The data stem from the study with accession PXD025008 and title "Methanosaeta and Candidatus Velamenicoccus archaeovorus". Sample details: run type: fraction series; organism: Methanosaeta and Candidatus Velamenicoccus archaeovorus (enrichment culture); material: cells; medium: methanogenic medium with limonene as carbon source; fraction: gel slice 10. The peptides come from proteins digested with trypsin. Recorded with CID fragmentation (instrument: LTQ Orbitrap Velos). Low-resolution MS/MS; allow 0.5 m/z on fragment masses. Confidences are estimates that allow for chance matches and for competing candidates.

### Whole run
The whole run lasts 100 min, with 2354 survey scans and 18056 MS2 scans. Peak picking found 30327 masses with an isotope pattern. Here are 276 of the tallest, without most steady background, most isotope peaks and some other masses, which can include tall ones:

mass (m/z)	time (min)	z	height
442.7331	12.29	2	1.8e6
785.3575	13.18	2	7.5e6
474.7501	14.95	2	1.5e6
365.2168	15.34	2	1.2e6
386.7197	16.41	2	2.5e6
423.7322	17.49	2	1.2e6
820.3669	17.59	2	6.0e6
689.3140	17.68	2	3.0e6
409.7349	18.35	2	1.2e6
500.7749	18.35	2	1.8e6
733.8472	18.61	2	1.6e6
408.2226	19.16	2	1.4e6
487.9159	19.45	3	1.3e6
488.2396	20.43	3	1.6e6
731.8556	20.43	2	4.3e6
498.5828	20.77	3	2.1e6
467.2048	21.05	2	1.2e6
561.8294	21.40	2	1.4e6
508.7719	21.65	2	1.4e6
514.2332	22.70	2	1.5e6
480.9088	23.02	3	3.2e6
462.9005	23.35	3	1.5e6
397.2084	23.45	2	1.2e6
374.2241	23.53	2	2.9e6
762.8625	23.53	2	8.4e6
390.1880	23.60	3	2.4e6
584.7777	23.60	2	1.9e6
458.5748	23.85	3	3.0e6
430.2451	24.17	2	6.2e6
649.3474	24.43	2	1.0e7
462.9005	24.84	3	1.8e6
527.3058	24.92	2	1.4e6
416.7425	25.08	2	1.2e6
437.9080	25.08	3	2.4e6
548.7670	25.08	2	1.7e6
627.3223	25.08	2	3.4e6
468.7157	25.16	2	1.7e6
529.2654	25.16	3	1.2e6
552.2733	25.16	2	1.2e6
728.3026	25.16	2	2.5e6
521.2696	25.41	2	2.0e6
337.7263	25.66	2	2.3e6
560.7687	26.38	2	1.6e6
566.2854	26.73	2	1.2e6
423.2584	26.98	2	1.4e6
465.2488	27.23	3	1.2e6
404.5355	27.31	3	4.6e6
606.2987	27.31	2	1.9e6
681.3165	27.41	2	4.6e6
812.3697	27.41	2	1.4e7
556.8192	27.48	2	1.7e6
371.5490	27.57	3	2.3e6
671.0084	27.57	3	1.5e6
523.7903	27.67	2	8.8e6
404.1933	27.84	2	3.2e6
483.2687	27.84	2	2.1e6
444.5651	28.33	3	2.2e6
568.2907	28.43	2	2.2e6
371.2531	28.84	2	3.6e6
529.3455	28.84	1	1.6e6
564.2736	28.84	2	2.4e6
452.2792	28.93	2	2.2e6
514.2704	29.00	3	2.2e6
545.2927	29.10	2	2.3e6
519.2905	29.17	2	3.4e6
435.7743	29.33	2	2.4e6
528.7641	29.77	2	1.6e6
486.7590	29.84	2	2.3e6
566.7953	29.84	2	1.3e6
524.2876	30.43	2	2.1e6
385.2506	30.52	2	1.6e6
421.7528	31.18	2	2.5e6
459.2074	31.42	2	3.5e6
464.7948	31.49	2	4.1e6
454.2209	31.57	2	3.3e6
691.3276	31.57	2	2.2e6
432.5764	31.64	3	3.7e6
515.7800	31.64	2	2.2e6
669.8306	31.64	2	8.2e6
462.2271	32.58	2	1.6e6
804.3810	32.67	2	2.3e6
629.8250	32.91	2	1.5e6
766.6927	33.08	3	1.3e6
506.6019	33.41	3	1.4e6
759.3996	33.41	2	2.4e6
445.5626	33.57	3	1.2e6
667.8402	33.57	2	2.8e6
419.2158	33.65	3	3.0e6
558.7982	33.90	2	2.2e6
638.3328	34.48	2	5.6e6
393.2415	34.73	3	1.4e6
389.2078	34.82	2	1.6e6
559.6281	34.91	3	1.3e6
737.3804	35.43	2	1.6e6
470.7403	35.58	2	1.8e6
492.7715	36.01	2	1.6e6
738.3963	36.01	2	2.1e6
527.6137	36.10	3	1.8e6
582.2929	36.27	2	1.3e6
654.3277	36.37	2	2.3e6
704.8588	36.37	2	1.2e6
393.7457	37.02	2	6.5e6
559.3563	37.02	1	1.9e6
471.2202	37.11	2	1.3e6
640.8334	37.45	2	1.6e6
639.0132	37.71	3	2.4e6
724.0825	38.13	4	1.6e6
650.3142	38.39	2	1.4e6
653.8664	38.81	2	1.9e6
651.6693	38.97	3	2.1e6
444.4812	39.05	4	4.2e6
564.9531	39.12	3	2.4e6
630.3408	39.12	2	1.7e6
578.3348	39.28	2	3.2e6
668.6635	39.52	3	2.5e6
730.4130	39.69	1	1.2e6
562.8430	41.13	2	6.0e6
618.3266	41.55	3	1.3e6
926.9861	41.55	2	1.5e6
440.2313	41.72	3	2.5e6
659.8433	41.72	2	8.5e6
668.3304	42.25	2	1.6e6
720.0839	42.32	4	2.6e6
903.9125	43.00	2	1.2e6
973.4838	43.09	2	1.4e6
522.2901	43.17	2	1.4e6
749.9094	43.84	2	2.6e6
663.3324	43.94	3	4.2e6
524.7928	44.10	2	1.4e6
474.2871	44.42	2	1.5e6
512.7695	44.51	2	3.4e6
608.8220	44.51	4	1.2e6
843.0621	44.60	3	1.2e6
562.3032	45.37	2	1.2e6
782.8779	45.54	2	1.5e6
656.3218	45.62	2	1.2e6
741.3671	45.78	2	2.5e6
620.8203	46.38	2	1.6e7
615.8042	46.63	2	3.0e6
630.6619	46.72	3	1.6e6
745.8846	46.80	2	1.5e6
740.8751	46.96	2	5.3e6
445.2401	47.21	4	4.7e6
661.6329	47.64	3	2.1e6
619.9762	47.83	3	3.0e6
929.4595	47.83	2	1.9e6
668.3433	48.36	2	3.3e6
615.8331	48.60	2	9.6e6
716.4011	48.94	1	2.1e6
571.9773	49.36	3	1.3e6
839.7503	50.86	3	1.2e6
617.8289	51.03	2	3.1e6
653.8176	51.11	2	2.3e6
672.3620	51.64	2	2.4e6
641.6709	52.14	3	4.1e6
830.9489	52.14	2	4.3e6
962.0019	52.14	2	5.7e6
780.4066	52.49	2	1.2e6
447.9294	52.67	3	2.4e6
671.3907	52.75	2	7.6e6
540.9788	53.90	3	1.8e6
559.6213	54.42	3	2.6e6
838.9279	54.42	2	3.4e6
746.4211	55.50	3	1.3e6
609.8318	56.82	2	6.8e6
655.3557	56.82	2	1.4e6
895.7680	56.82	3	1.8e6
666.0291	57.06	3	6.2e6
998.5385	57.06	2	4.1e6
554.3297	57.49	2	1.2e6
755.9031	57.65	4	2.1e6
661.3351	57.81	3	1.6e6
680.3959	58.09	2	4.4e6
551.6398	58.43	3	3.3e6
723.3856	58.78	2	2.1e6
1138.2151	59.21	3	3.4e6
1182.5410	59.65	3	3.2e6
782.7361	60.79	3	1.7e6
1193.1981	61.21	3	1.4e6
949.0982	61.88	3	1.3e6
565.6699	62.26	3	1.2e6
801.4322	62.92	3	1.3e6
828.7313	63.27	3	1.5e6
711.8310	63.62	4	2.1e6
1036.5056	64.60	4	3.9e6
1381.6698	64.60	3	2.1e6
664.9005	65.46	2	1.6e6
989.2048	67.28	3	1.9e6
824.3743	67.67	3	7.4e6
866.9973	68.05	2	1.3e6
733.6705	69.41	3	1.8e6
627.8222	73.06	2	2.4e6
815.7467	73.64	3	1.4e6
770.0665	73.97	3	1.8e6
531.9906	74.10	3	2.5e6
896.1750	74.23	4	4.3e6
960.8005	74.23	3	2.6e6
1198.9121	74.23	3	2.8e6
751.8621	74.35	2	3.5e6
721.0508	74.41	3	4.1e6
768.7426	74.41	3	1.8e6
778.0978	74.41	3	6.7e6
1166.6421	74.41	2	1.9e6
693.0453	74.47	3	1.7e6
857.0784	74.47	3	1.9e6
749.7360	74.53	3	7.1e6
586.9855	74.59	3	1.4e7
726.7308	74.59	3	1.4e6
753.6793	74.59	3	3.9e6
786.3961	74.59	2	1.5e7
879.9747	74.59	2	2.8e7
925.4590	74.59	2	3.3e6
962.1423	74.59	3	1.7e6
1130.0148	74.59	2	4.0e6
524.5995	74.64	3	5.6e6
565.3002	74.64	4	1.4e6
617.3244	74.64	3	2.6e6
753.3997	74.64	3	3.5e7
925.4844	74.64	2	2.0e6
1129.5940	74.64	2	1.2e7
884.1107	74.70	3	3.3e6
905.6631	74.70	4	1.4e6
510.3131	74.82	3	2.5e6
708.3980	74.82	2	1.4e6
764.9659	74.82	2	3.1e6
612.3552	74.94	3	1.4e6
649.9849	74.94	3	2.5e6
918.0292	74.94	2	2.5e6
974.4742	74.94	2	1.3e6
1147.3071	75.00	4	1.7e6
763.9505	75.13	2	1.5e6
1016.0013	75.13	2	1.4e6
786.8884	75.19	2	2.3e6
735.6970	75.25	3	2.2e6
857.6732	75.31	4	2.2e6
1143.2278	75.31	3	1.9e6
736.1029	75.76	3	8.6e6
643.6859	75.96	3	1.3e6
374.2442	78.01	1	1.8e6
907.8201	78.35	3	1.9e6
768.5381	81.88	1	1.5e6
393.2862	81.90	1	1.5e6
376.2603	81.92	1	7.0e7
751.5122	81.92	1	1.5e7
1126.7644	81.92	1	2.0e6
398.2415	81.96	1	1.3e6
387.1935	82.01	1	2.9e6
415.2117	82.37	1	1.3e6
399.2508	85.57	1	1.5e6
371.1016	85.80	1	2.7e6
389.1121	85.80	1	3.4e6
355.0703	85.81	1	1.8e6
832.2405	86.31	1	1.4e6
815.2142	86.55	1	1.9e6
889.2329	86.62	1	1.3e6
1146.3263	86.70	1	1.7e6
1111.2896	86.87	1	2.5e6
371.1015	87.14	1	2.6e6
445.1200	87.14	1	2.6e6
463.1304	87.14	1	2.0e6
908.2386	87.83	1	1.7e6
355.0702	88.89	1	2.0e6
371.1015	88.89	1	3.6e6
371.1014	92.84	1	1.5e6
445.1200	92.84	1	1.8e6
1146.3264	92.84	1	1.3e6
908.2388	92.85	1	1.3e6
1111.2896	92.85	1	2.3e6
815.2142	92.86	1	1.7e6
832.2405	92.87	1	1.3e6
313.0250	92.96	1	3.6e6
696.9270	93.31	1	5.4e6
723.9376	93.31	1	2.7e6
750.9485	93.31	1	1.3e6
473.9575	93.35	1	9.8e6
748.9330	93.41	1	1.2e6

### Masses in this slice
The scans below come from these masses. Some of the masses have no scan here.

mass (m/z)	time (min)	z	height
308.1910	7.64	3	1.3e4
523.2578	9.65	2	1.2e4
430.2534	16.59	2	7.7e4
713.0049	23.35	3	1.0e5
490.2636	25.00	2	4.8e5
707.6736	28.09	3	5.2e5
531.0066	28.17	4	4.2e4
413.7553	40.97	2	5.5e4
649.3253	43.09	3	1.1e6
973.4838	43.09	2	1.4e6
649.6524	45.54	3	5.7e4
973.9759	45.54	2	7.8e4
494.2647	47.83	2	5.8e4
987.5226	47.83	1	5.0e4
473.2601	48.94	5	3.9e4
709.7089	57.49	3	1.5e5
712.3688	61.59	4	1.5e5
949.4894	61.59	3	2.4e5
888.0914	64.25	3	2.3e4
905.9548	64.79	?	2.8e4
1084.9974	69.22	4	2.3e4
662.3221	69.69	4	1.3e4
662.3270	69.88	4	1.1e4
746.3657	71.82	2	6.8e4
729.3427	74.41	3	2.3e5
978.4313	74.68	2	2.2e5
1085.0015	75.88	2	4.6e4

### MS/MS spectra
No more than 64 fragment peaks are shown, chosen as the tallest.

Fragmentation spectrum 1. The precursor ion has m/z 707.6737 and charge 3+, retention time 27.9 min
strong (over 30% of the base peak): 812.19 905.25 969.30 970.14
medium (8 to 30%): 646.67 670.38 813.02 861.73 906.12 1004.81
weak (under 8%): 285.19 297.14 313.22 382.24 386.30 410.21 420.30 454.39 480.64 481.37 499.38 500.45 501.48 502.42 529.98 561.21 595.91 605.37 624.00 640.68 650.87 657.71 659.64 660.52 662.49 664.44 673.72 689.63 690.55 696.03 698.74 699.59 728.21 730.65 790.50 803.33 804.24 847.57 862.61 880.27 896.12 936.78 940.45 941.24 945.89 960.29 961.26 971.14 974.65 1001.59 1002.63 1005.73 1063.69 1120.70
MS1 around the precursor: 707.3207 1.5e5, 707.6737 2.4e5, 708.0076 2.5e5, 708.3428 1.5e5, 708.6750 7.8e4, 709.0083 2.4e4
Match: IAGASVPAHAGMGPGGQGGQGMGR
ID confidence: 0.99
Assignments: y18++ at 812.19 | y22++ at 969.30 | y20++ at 905.25 | y19++ at 861.73 | y23++ at 1004.81 | y22+++ at 646.67 | y23+++ at 670.38 | y12++ at 529.98 | y11++ at 501.48 | b6+ at 499.38 | b6-H2O+ at 481.37 | y7+ at 662.49 | y21++ at 940.45 | b13+ at 1120.70 | b4+ at 313.22 | y15++ at 659.64 | y6+ at 605.37 | b12+ at 1063.69 | y16++ at 728.21 | b6+ isotope at 500.45

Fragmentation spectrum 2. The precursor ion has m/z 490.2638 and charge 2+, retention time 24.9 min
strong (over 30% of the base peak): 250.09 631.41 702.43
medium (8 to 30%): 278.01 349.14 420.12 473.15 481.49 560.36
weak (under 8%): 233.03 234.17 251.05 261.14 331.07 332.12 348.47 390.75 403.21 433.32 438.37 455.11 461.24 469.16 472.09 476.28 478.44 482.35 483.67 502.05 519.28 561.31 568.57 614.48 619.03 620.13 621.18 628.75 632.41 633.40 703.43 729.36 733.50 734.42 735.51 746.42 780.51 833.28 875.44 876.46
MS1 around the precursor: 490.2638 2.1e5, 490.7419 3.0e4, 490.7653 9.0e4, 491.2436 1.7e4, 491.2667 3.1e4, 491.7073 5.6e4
Match: NYAAVNLSK
ID confidence: 0.99
Assignments: y7+ at 702.43 | y6+ at 631.41 | a2+ at 250.09 | precursor-H2O++ at 481.49 | b2+ at 278.01 | b3+ at 349.14 | y5+ at 560.36 | b4+ at 420.12 | y7+ isotope at 703.43 | y4+ at 461.24 | y8++ at 433.32 | b6+ at 633.40 | b5+ at 519.28 | y6+ isotope at 632.41 | b4-NH3+ at 403.21 | b3-NH3+ at 332.12 | y5+ isotope at 561.31

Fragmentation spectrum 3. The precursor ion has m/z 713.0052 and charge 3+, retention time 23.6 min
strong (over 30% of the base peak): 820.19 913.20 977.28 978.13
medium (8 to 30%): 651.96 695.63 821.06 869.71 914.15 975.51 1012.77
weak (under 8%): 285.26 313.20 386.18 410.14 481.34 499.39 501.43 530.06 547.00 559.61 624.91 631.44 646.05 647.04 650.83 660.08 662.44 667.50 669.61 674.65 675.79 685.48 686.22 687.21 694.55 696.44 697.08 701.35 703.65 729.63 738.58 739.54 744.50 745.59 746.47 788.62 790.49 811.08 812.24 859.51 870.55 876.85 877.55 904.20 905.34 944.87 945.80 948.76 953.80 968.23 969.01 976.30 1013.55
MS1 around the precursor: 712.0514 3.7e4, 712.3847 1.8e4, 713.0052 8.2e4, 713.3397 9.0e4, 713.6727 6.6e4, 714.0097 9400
Compared with scan 1, the neutral mass is about 15.99 Da heavier. The peaks in common include scan 1's b4+, b6+ and y7+. Shifted by that mass, divided by the ion's charge: that scan's y18++ to 820.19, y19++ to 869.71, y20++ to 913.20, y22++ to 977.28, y22+++ to 651.96.
Match: IAGASVPAHAGM(ox)GPGGQGGQGMGR
ID confidence: 0.99
Assignments: y22++ at 977.28 | y18++ at 820.19 | y20++ at 913.20 | y22+++ at 651.96 | y23++ at 1012.77 | y19++ at 869.71 | b6+ at 499.39 | y7+ at 662.44 | b6-H2O+ at 481.34 | b4+ at 313.20 | b17++ at 738.58 | b20++ at 859.51

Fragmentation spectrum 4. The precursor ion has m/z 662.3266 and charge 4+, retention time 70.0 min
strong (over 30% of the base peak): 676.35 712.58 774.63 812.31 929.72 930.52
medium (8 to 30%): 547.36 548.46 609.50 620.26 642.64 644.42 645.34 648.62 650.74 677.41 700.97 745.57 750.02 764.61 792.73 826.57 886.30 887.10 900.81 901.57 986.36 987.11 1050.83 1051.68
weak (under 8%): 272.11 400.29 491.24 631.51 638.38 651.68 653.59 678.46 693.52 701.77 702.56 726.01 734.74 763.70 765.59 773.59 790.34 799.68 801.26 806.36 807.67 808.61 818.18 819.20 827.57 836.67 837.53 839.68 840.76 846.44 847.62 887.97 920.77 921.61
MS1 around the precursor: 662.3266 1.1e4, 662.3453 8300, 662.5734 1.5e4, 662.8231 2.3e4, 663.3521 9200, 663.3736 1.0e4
Match: MPPIIKDYGYYWSGEGIEFQPR
ID confidence: 0.90
Assignments: b16++ at 929.72 | y5+ at 676.35 | y19+++ at 774.63 | y4+ at 547.36 | y5+ isotope at 677.41 | b18++ at 1050.83 | b17++ at 986.36 | y11-H2O++ at 644.42 | b12++ at 764.61 | b15++ at 900.81 | y11++ at 653.59 | y7+ at 846.44 | y2+ at 272.11 | y3+ at 400.29 | y7+ isotope at 847.62

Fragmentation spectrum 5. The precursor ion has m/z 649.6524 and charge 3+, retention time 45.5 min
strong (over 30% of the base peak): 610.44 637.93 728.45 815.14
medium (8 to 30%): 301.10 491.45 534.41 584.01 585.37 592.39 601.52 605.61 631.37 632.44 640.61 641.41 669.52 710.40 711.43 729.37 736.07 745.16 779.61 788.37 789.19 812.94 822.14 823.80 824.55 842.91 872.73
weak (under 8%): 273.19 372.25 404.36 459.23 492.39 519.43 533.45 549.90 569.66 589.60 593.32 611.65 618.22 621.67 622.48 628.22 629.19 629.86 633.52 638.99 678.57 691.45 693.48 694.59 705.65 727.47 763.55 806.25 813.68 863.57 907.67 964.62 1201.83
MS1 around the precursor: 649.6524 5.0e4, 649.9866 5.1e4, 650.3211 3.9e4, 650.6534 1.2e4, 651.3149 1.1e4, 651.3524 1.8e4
Match: NWASPTAPGTGN(deam)SITSVTGK
ID confidence: 0.95
Assignments: y13++ at 610.44 | y18-H2O++ at 815.14 | b7+ at 728.45 | y13-H2O++ at 601.52 | y6+ at 592.39 | y17-H2O++ at 779.61 | y16-H2O++ at 736.07 | b7-NH3+ at 711.43 | b7+ isotope at 729.37 | y18++ at 823.80 | b18++ at 872.73 | y16++ at 745.16 | b2+ at 301.10 | y17++ at 788.37 | b17-H2O++ at 812.94 | b14-H2O++ at 669.52 | y5+ at 491.45 | b7-H2O+ at 710.40 | b17++ at 822.14 | b4+ at 459.23 | b16-H2O++ at 763.55 | y11++ at 533.45 | b3+ at 372.25 | y6+ isotope at 593.32 | b14++ at 678.57 | y9+ at 907.67 | y4+ at 404.36 | y10+ at 964.62 | y7+ at 705.65 | b18-H2O++ at 863.57 | a2+ at 273.19

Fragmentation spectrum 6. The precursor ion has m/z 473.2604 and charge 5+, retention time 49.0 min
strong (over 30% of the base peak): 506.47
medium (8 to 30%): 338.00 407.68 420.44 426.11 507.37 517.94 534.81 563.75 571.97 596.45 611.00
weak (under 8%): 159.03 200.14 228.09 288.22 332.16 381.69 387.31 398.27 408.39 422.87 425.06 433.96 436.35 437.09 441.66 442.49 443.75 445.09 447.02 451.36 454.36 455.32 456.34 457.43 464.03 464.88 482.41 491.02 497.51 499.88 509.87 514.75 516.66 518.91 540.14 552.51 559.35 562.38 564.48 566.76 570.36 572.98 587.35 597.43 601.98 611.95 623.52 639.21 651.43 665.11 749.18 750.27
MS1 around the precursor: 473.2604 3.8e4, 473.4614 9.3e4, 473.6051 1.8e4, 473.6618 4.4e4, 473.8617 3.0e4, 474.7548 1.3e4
Match: VQVDKPAGAPAWMPDKIWKPK
ID confidence: 0.99
Assignments: y8++ at 506.47 | b12++ at 611.00 | y9++ at 571.97 | b11++ at 517.94 | y10++ at 665.11 | b2+ at 228.09

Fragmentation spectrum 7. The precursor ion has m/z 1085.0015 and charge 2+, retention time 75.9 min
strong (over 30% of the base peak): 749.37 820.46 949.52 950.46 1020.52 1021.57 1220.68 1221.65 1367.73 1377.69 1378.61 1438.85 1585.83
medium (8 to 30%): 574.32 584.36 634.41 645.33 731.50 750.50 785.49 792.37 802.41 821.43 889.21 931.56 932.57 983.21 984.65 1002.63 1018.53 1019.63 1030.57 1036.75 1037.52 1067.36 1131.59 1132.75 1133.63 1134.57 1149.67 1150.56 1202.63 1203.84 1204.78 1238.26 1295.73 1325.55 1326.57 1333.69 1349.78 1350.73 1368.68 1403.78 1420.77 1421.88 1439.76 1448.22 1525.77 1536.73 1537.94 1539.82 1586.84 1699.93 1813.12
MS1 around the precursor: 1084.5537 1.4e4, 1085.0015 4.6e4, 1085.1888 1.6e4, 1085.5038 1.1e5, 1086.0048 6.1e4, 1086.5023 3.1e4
Match: (pyro)-QIEGYAFPEMFNQDLLDR
ID confidence: 0.90
Assignments: y8+ at 1020.52 | y8+ isotope at 1021.57 | y11+ at 1377.69 | b10-H2O+ at 1131.59 | y9-H2O+ at 1133.63 | b10+ at 1149.67 | b10-H2O+ isotope at 1132.75 | b6+ at 645.33 | b7+ at 792.37 | b9+ at 1018.53 | b10+ isotope at 1150.56 | b8+ at 889.21 | b5+ at 574.32

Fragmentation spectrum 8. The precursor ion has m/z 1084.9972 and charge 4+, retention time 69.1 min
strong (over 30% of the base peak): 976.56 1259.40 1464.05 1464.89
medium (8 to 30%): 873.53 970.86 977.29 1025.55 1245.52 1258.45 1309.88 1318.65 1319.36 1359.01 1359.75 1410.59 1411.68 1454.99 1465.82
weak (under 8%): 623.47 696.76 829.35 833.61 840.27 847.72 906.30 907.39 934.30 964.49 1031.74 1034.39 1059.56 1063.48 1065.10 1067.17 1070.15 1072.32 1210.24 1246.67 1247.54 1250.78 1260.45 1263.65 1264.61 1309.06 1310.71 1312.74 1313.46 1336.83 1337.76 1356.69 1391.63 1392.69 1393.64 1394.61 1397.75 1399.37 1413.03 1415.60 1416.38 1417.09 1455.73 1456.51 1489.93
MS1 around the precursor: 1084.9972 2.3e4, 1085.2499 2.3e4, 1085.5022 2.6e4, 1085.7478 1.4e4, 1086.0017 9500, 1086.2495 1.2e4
Match: no peptide assigned

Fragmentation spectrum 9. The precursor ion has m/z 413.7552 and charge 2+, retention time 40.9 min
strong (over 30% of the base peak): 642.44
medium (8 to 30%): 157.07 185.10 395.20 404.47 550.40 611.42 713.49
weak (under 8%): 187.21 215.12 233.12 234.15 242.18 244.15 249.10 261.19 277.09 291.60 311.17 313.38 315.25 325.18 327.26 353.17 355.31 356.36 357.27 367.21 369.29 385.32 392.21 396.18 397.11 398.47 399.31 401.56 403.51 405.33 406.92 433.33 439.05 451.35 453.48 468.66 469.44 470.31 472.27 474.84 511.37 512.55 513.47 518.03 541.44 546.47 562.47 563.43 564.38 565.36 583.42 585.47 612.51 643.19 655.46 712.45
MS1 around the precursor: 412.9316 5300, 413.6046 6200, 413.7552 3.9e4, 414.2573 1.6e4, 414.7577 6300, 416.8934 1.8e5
Match: IAGIDLPK
ID confidence: 0.99
Assignments: y6+ at 642.44 | y7+ at 713.49 | b2+ at 185.10 | a2+ at 157.07 | y4+ at 472.27 | b4+ at 355.31 | b5+ at 470.31 | a4+ at 327.26 | y5+ at 585.47 | y2+ at 244.15 | b6+ at 583.42

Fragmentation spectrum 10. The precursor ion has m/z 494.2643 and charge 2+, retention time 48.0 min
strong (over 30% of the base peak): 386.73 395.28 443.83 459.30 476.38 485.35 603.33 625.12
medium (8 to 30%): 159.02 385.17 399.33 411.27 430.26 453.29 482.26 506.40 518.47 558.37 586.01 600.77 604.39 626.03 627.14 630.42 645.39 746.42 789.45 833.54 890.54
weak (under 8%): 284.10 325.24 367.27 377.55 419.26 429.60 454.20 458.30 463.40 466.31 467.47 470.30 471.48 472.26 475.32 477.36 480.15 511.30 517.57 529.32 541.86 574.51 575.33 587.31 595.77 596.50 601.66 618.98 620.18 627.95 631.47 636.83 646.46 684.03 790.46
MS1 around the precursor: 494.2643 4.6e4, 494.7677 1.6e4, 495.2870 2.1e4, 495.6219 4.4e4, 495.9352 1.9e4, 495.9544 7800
Match: PGSTSVGINR
ID confidence: 0.99
Assignments: precursor-H2O++ at 485.35 | y4+ at 459.30 | y6+ at 645.39 | y3-NH3+ at 385.17 | y5+ at 558.37 | y9+ at 890.54 | y8+ at 833.54 | y7+ at 746.42 | b5+ at 430.26 | b6+ at 529.32 | b6-H2O+ at 511.30 | y6+ isotope at 646.46 | b4-H2O+ at 325.24

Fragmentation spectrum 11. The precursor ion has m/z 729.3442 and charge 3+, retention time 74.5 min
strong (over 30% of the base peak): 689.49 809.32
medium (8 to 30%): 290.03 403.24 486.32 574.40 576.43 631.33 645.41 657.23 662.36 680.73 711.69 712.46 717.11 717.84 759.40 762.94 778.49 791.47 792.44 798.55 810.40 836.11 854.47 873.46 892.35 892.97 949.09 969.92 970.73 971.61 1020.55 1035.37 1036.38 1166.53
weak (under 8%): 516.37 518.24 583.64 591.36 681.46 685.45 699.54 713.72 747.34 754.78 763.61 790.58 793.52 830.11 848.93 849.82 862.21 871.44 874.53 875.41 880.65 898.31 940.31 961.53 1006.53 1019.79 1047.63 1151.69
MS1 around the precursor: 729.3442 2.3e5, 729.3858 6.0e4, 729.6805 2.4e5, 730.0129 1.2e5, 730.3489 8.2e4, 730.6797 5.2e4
Relative to scan 7, this peptide measures about 17.02 Da heavier. The peaks in common include scan 7's y8+. Shifted by that mass: that scan's b5+ to 591.36, b6+ to 662.36, b7+ to 809.32, b9+ to 1035.37, b10+ to 1166.53.
Match: QIEGYAFPEMFNQDLLDR
ID confidence: 0.99
Assignments: y11++ at 689.49 | b7+ at 809.32 | y7+ at 873.46 | y5+ at 631.33 | y8+ at 1020.55 | b16++ at 949.09 | y13++ at 798.55 | b9+ at 1035.37 | y12++ at 762.94 | b7-NH3+ at 792.44 | b7+ isotope at 810.40 | b13++ at 778.49 | b7-H2O+ at 791.47 | y9++ at 576.43 | b11++ at 657.23 | b10+ at 1166.53 | y6+ at 759.40 | b6+ at 662.36 | y3+ at 403.24 | b14++ at 836.11 | b9+ isotope at 1036.38 | b15++ at 892.35 | y2+ at 290.03 | y4+ at 516.37 | y7+ isotope at 874.53 | b17++ at 1006.53 | y9+ at 1151.69 | b7-NH3+ isotope at 793.52 | b5+ at 591.36 | b9++ at 518.24

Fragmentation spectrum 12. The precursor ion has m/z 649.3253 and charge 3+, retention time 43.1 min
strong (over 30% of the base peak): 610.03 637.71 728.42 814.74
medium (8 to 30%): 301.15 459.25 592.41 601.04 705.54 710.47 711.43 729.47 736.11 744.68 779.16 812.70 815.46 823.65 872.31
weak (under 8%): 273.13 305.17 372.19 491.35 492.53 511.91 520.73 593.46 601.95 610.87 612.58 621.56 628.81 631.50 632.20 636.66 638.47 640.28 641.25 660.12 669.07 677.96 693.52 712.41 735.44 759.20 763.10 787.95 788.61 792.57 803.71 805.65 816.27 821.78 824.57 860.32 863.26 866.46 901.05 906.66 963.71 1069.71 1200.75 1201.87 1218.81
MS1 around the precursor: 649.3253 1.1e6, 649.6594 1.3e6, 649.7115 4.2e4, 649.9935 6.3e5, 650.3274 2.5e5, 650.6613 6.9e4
Against scan 5, the neutral mass is about 0.98 Da lighter. The peaks in common include that scan's b18++, y5+, y6+, y7+, y13++, y16++, y17++ and y18++.
Match: NWASPTAPGTGNSITSVTGK
ID confidence: 0.99
Assignments: y13++ at 610.03 | y18-H2O++ at 814.74 | b7+ or b15++ at 728.42 | y18++ at 823.65 | y13-H2O++ at 601.04 | y17-H2O++ at 779.16 | b7-NH3+ at 711.43 | y6+ at 592.41 | y16++ at 744.68 | b17-H2O++ at 812.70 | b18++ at 872.31 | b2+ at 301.15 | b7-H2O+ at 710.47 | y7+ at 705.54 | b4+ at 459.25 | b3+ at 372.19 | y5+ at 491.35 | y17++ at 787.95 | y10+ at 963.71 | b7-NH3+ isotope at 712.41 | y3+ at 305.17 | a2+ at 273.13 | y6+ isotope at 593.46 | y9+ at 906.66 | y8+ at 792.57 | y13+ at 1218.81

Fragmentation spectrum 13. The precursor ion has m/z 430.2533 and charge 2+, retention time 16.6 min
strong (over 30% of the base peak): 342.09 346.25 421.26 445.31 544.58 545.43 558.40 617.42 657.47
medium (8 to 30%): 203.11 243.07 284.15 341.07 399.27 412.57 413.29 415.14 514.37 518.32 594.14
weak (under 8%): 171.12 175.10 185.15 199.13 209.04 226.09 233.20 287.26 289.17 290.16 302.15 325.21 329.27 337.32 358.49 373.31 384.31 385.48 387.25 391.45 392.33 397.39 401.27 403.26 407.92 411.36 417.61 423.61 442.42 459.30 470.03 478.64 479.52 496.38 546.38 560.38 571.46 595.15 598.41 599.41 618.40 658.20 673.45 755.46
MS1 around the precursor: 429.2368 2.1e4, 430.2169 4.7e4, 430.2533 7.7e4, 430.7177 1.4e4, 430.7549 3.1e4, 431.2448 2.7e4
Match: TTVIVGNR
ID confidence: 0.99
Assignments: precursor-H2O++ at 421.26 | y6+ at 657.47 | y5+ at 558.40 | y4+ at 445.31 | y3+ at 346.25 | b5+ at 514.37 | b3-H2O+ at 284.15 | b2+ at 203.11 | b5-H2O+ at 496.38 | b3+ at 302.15 | b2-H2O+ at 185.15 | b6+ at 571.46 | b4-H2O+ at 397.39 | y2+ at 289.17

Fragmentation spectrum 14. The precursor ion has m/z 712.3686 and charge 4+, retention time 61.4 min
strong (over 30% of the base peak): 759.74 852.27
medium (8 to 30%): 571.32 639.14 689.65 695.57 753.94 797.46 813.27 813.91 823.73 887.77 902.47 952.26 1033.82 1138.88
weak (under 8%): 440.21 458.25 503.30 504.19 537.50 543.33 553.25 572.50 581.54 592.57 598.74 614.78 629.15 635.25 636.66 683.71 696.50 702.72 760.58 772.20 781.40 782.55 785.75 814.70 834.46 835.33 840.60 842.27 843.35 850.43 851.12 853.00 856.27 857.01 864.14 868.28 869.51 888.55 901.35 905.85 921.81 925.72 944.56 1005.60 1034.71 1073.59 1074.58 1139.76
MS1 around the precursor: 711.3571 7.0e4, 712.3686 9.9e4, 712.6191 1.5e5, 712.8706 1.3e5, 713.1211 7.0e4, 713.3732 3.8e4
Match: AADAEIPIYEAGQQIDRPYTEIGVVK
ID confidence: 0.99
Assignments: y13++ or y20+++ at 759.74 | y15++ at 852.27 | b6+ at 571.32 | y16++ at 887.77 | y12++ at 695.57 | y11++ at 639.14 | y18+++ at 689.65 | y21+++ at 797.46 | y18++ at 1033.82 | y20++ at 1138.88 | y17++ at 952.26 | y14++ at 823.73 | y24+++ at 902.47 | b8+ at 781.40 | b6+ isotope at 572.50 | y9+ at 1005.60 | b10+ at 1073.59 | b5+ at 458.25 | b5-H2O+ at 440.21 | b8+ isotope at 782.55 | b9+ at 944.56 | b10+ isotope at 1074.58

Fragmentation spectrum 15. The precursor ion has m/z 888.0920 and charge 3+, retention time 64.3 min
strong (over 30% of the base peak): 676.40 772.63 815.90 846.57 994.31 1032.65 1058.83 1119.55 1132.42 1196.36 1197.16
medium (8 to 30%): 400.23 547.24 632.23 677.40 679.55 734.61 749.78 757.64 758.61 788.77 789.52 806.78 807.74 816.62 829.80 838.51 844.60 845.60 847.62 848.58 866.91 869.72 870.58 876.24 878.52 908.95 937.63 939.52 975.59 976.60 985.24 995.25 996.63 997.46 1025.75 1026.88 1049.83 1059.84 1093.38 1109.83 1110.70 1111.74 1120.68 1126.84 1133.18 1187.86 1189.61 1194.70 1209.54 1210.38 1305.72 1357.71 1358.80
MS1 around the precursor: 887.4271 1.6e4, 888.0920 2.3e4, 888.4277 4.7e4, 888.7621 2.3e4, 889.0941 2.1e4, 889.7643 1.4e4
Compared with scan 4, this peptide measures about 15.98 Da heavier. Recurring here: scan 4's y3+, y4+, y5+ and y7+. Moved by the same mass, divided by the ion's charge: that scan's b12++ to 772.63, b15++ to 908.95, b16++ to 937.63, b17++ to 994.31, b18++ to 1058.83.
Match: M(ox)PPIIKDYGYYWSGEGIEFQPR
ID confidence: 0.99
Assignments: b20++ at 1196.36 | y5+ at 676.40 | y7+ at 846.57 | b17++ at 994.31 | b18++ at 1058.83 | y9+ at 1032.65 | b13++ at 815.90 | b12++ at 772.63 | y10+ at 1119.55 | b19++ at 1132.42 | y10+ isotope at 1120.68 | y4+ at 547.24 | y7+ isotope at 847.62 | b16++ at 937.63 | y13++ at 816.62 | b14++ at 844.60 | y5+ isotope at 677.40 | b11++ at 679.55 | y6+ at 789.52 | y11+ at 1305.72 | b15++ at 908.95 | y8+ at 975.59 | y20++ at 1209.54 | b17-H2O++ at 985.24 | b11+ at 1357.71 | y3+ at 400.23 | y8+ isotope at 976.60 | b10+ at 1194.70 | b11+ isotope at 1358.80

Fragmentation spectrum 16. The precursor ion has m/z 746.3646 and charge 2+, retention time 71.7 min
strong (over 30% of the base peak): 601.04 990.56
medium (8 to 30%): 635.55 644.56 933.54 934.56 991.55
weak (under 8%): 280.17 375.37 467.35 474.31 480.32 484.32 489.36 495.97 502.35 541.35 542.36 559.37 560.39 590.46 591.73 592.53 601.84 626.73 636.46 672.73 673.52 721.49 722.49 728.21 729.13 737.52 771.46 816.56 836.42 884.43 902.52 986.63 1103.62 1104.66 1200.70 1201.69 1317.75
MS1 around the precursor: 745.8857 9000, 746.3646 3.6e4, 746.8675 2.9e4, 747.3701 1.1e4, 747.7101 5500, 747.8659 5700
Match: FGSPLGPDMTNSIR
ID confidence: 0.99
Assignments: y11++ at 601.04 | y9+ at 990.56 | y12-H2O++ at 635.55 | y8+ at 933.54 | y12++ at 644.56 | y9+ isotope at 991.55 | y8+ isotope at 934.56 | b6-H2O+ at 541.35 | y6+ at 721.49 | b5+ at 502.35 | b6+ at 559.37 | precursor-H2O++ at 737.52 | y5+ at 590.46 | y11+ at 1200.70 | y10+ at 1103.62 | y9++ at 495.97 | b5-H2O+ at 484.32 | y11+ isotope at 1201.69 | y4+ at 489.36 | b9+ at 902.52 | y6+ isotope at 722.49 | y10+ isotope at 1104.66 | b9-H2O+ at 884.43 | b8+ at 771.46 | b6+ isotope at 560.39 | b6-H2O+ isotope at 542.36

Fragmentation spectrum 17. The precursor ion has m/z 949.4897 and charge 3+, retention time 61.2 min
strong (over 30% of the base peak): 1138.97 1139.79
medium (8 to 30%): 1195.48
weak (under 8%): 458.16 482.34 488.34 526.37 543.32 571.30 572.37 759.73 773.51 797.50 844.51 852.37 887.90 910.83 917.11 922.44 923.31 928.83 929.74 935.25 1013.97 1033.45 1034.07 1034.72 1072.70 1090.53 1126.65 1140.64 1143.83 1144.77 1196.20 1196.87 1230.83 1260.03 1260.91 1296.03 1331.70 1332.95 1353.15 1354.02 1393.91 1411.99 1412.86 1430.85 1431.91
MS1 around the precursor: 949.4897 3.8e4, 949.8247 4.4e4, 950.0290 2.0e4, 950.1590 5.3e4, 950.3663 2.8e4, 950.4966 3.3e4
The same neutral mass as scan 14, at another charge and at about the same time. The peaks in common include that scan's b5+, b6+, y15++ and y20++.
Match: AADAEIPIYEAGQQIDRPYTEIGVVK
ID confidence: 0.90
Assignments: y20++ at 1138.97 | y21++ at 1195.48 | y22++ at 1260.03 | b6+ at 571.30 | b5+ at 458.16 | y15++ at 852.37 | y24++ at 1353.15 | b6+ isotope at 572.37

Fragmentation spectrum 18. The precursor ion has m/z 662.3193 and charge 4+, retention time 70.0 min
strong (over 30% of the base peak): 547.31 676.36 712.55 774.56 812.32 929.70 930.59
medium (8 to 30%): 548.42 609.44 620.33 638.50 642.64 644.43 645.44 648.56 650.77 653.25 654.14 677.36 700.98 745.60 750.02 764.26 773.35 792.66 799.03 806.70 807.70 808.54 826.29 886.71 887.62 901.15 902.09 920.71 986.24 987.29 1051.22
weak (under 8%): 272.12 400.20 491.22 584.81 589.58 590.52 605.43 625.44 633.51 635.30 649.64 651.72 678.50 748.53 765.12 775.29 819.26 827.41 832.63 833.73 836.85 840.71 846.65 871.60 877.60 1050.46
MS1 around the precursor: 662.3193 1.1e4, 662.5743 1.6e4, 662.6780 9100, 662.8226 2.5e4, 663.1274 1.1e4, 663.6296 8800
The same precursor as scan 4 and at about the same time. Recurring here: scan 4's b17++, b18++, y2+, y3+, y4+, y5+, y11++ and y19+++.
Match: MPPIIKDYGYYWSGEGIEFQPR
ID confidence: 0.90
Assignments: b16++ at 929.70 | y5+ at 676.36 | y19+++ at 774.56 | y4+ at 547.31 | b15++ at 901.15 | y11-H2O++ at 644.43 | y5+ isotope at 677.36 | b17++ at 986.24 | y4+ isotope at 548.42 | y11++ at 653.25 | b13-H2O++ at 799.03 | b12++ at 764.26 | b18++ at 1050.46 | y3+ at 400.20 | y2+ at 272.12

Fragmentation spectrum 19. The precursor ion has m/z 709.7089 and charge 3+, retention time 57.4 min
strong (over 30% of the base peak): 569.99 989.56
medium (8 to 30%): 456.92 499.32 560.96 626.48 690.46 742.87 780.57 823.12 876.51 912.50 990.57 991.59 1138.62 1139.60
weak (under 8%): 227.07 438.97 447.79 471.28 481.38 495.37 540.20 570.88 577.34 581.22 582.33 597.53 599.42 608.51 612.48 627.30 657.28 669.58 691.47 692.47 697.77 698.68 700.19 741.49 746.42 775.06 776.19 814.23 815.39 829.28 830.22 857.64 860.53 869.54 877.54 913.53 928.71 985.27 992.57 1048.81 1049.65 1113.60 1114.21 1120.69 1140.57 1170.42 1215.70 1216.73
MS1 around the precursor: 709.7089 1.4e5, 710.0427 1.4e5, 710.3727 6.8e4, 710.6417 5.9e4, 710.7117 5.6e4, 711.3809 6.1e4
Match: DKVAYIWIPEPTDQPVQK
ID confidence: 0.99
Assignments: y10++ at 569.99 | b8+ at 989.56 | b8+ isotope at 990.57 | y10+ at 1138.62 | y8++ at 456.92 | y8+ at 912.50 | b7+ at 876.51 | y11++ at 626.48 | y10+ isotope at 1139.60 | b6+ at 690.46 | y10-H2O++ at 560.96 | y8+ isotope at 913.53 | b8++ at 495.37 | b10++ at 608.51 | y13++ at 776.19 | b10+ at 1215.70 | b6+ isotope at 691.47 | b5+ at 577.34 | b10+ isotope at 1216.73 | y4+ at 471.28 | y5-NH3+ at 582.33 | y5+ at 599.42 | b7++ at 438.97 | y14++ at 857.64

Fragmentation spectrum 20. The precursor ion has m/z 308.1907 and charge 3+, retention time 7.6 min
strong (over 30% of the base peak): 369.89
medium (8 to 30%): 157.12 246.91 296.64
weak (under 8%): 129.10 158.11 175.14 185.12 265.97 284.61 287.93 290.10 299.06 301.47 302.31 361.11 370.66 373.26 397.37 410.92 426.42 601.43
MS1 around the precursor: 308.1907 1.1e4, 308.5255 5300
Match: AIHNALKR
ID confidence: 0.99
Assignments: y6++ at 369.89 | a2+ or y1-H2O+ at 157.12 | y6+++ at 246.91 | y7++ at 426.42 | y7+++ at 284.61 | b2+ at 185.12 | y5++ at 301.47 | y5+ at 601.43

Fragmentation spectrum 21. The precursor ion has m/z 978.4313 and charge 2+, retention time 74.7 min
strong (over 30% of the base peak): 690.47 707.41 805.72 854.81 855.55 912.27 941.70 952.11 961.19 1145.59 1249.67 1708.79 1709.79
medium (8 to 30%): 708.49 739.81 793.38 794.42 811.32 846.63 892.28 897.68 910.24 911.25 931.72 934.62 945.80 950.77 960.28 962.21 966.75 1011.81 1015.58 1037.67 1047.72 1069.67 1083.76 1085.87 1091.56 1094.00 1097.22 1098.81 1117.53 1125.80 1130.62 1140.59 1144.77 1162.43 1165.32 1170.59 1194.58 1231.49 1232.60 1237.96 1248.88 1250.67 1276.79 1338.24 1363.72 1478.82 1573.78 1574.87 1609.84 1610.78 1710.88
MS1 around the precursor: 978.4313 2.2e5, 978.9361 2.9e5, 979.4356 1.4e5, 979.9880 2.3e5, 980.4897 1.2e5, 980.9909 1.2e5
Match: GPNNPGGISFGFMSDMVQT
ID confidence: 0.99
Assignments: b17+ at 1708.79 | y11+ at 1249.67 | b17+ isotope at 1709.79 | b8+ at 707.41 | b12+ at 1145.59 | b10+ at 941.70 | b8-NH3+ at 690.47 | b16+ at 1609.84 | y9+ at 1015.58 | b13+ at 1276.79 | b16+ isotope at 1610.78 | b15+ at 1478.82 | y10+ at 1162.43 | y7-H2O+ at 793.38 | y11+ isotope at 1250.67 | y7+ at 811.32 | b14+ at 1363.72 | b8+ isotope at 708.49 | y15+ at 1573.78

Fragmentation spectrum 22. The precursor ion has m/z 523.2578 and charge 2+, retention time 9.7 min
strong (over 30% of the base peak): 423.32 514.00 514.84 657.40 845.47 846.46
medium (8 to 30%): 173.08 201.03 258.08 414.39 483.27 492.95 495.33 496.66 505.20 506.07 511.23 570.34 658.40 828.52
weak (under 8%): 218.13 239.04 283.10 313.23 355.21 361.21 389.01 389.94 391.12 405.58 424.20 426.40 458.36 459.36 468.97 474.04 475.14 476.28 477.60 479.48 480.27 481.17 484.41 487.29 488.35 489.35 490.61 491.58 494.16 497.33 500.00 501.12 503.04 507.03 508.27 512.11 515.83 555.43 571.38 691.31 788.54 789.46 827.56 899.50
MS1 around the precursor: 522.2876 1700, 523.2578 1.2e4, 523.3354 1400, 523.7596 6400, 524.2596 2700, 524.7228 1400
Match: no peptide assigned

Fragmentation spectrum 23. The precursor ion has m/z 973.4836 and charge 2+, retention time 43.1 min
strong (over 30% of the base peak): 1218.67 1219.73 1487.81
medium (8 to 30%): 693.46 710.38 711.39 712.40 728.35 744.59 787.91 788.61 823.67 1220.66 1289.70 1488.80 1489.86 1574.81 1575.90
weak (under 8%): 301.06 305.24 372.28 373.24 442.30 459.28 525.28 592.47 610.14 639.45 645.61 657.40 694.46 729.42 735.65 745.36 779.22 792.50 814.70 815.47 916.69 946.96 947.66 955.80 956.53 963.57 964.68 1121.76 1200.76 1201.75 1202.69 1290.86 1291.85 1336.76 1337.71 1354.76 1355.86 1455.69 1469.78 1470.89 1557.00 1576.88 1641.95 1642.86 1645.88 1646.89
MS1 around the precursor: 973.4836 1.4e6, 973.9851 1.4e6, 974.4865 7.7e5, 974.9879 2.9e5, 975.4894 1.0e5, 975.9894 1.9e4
The same neutral mass as scan 12, in a different charge state and at about the same time. Recurring here: scan 12's y3+, y6+, y8+, y10+, y13+, y16++, y17++ and y18++.
Match: NWASPTAPGTGNSITSVTGK
ID confidence: 0.99
Assignments: y13+ at 1218.67 | y13+ isotope at 1219.73 | y16+ at 1487.81 | y16+ isotope at 1488.80 | b7-NH3+ at 711.39 | y16++ at 744.59 | b7+ at 728.35 | b7-H2O+ at 710.38 | y18++ at 823.67 | y17+ at 1574.81 | y17+ isotope at 1575.90 | y17++ at 787.91 | y14+ at 1289.70 | b7-NH3+ isotope at 712.40 | y6+ at 592.47 | b3+ at 372.28 | y14+ isotope at 1290.86 | b7+ isotope at 729.42 | y10+ at 963.57 | b4+ at 459.28 | b17+ at 1641.95 | y18+ isotope at 1646.89 | y13-H2O+ at 1200.76 | b14+ at 1354.76 | y19++ at 916.69 | y18+ at 1645.88 | b2+ at 301.06 | b6+ at 657.40 | y13-H2O+ isotope at 1201.75 | b14+ isotope at 1355.86 | y3+ at 305.24 | y16-H2O+ at 1469.78 | b4-NH3+ at 442.30 | b6-H2O+ at 639.45 | y16-H2O+ isotope at 1470.89 | y8+ at 792.50 | b14-H2O+ at 1336.76 | b17+ isotope at 1642.86 | b3+ isotope at 373.24 | b15+ at 1455.69

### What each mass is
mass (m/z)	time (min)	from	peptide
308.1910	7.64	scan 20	AIHNALKR
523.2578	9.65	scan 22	unknown
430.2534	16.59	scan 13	TTVIVGNR
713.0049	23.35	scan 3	IAGASVPAHAGM(ox)GPGGQGGQGMGR
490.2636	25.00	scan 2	NYAAVNLSK
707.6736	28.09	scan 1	IAGASVPAHAGMGPGGQGGQGMGR
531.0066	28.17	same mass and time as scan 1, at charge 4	IAGASVPAHAGMGPGGQGGQGMGR
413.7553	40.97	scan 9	IAGIDLPK
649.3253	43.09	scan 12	NWASPTAPGTGNSITSVTGK
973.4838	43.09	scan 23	NWASPTAPGTGNSITSVTGK
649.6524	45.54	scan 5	NWASPTAPGTGN(deam)SITSVTGK
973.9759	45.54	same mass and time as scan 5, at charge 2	NWASPTAPGTGN(deam)SITSVTGK
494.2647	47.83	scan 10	PGSTSVGINR
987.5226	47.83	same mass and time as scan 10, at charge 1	PGSTSVGINR
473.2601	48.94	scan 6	VQVDKPAGAPAWMPDKIWKPK
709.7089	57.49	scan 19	DKVAYIWIPEPTDQPVQK
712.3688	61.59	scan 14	AADAEIPIYEAGQQIDRPYTEIGVVK
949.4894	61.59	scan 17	AADAEIPIYEAGQQIDRPYTEIGVVK
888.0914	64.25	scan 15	M(ox)PPIIKDYGYYWSGEGIEFQPR
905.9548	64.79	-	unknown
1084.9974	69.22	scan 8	unknown
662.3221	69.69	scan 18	MPPIIKDYGYYWSGEGIEFQPR
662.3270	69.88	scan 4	MPPIIKDYGYYWSGEGIEFQPR
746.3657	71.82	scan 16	FGSPLGPDMTNSIR
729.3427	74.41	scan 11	QIEGYAFPEMFNQDLLDR
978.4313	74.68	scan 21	GPNNPGGISFGFMSDMVQT
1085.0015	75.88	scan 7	(pyro)-QIEGYAFPEMFNQDLLDR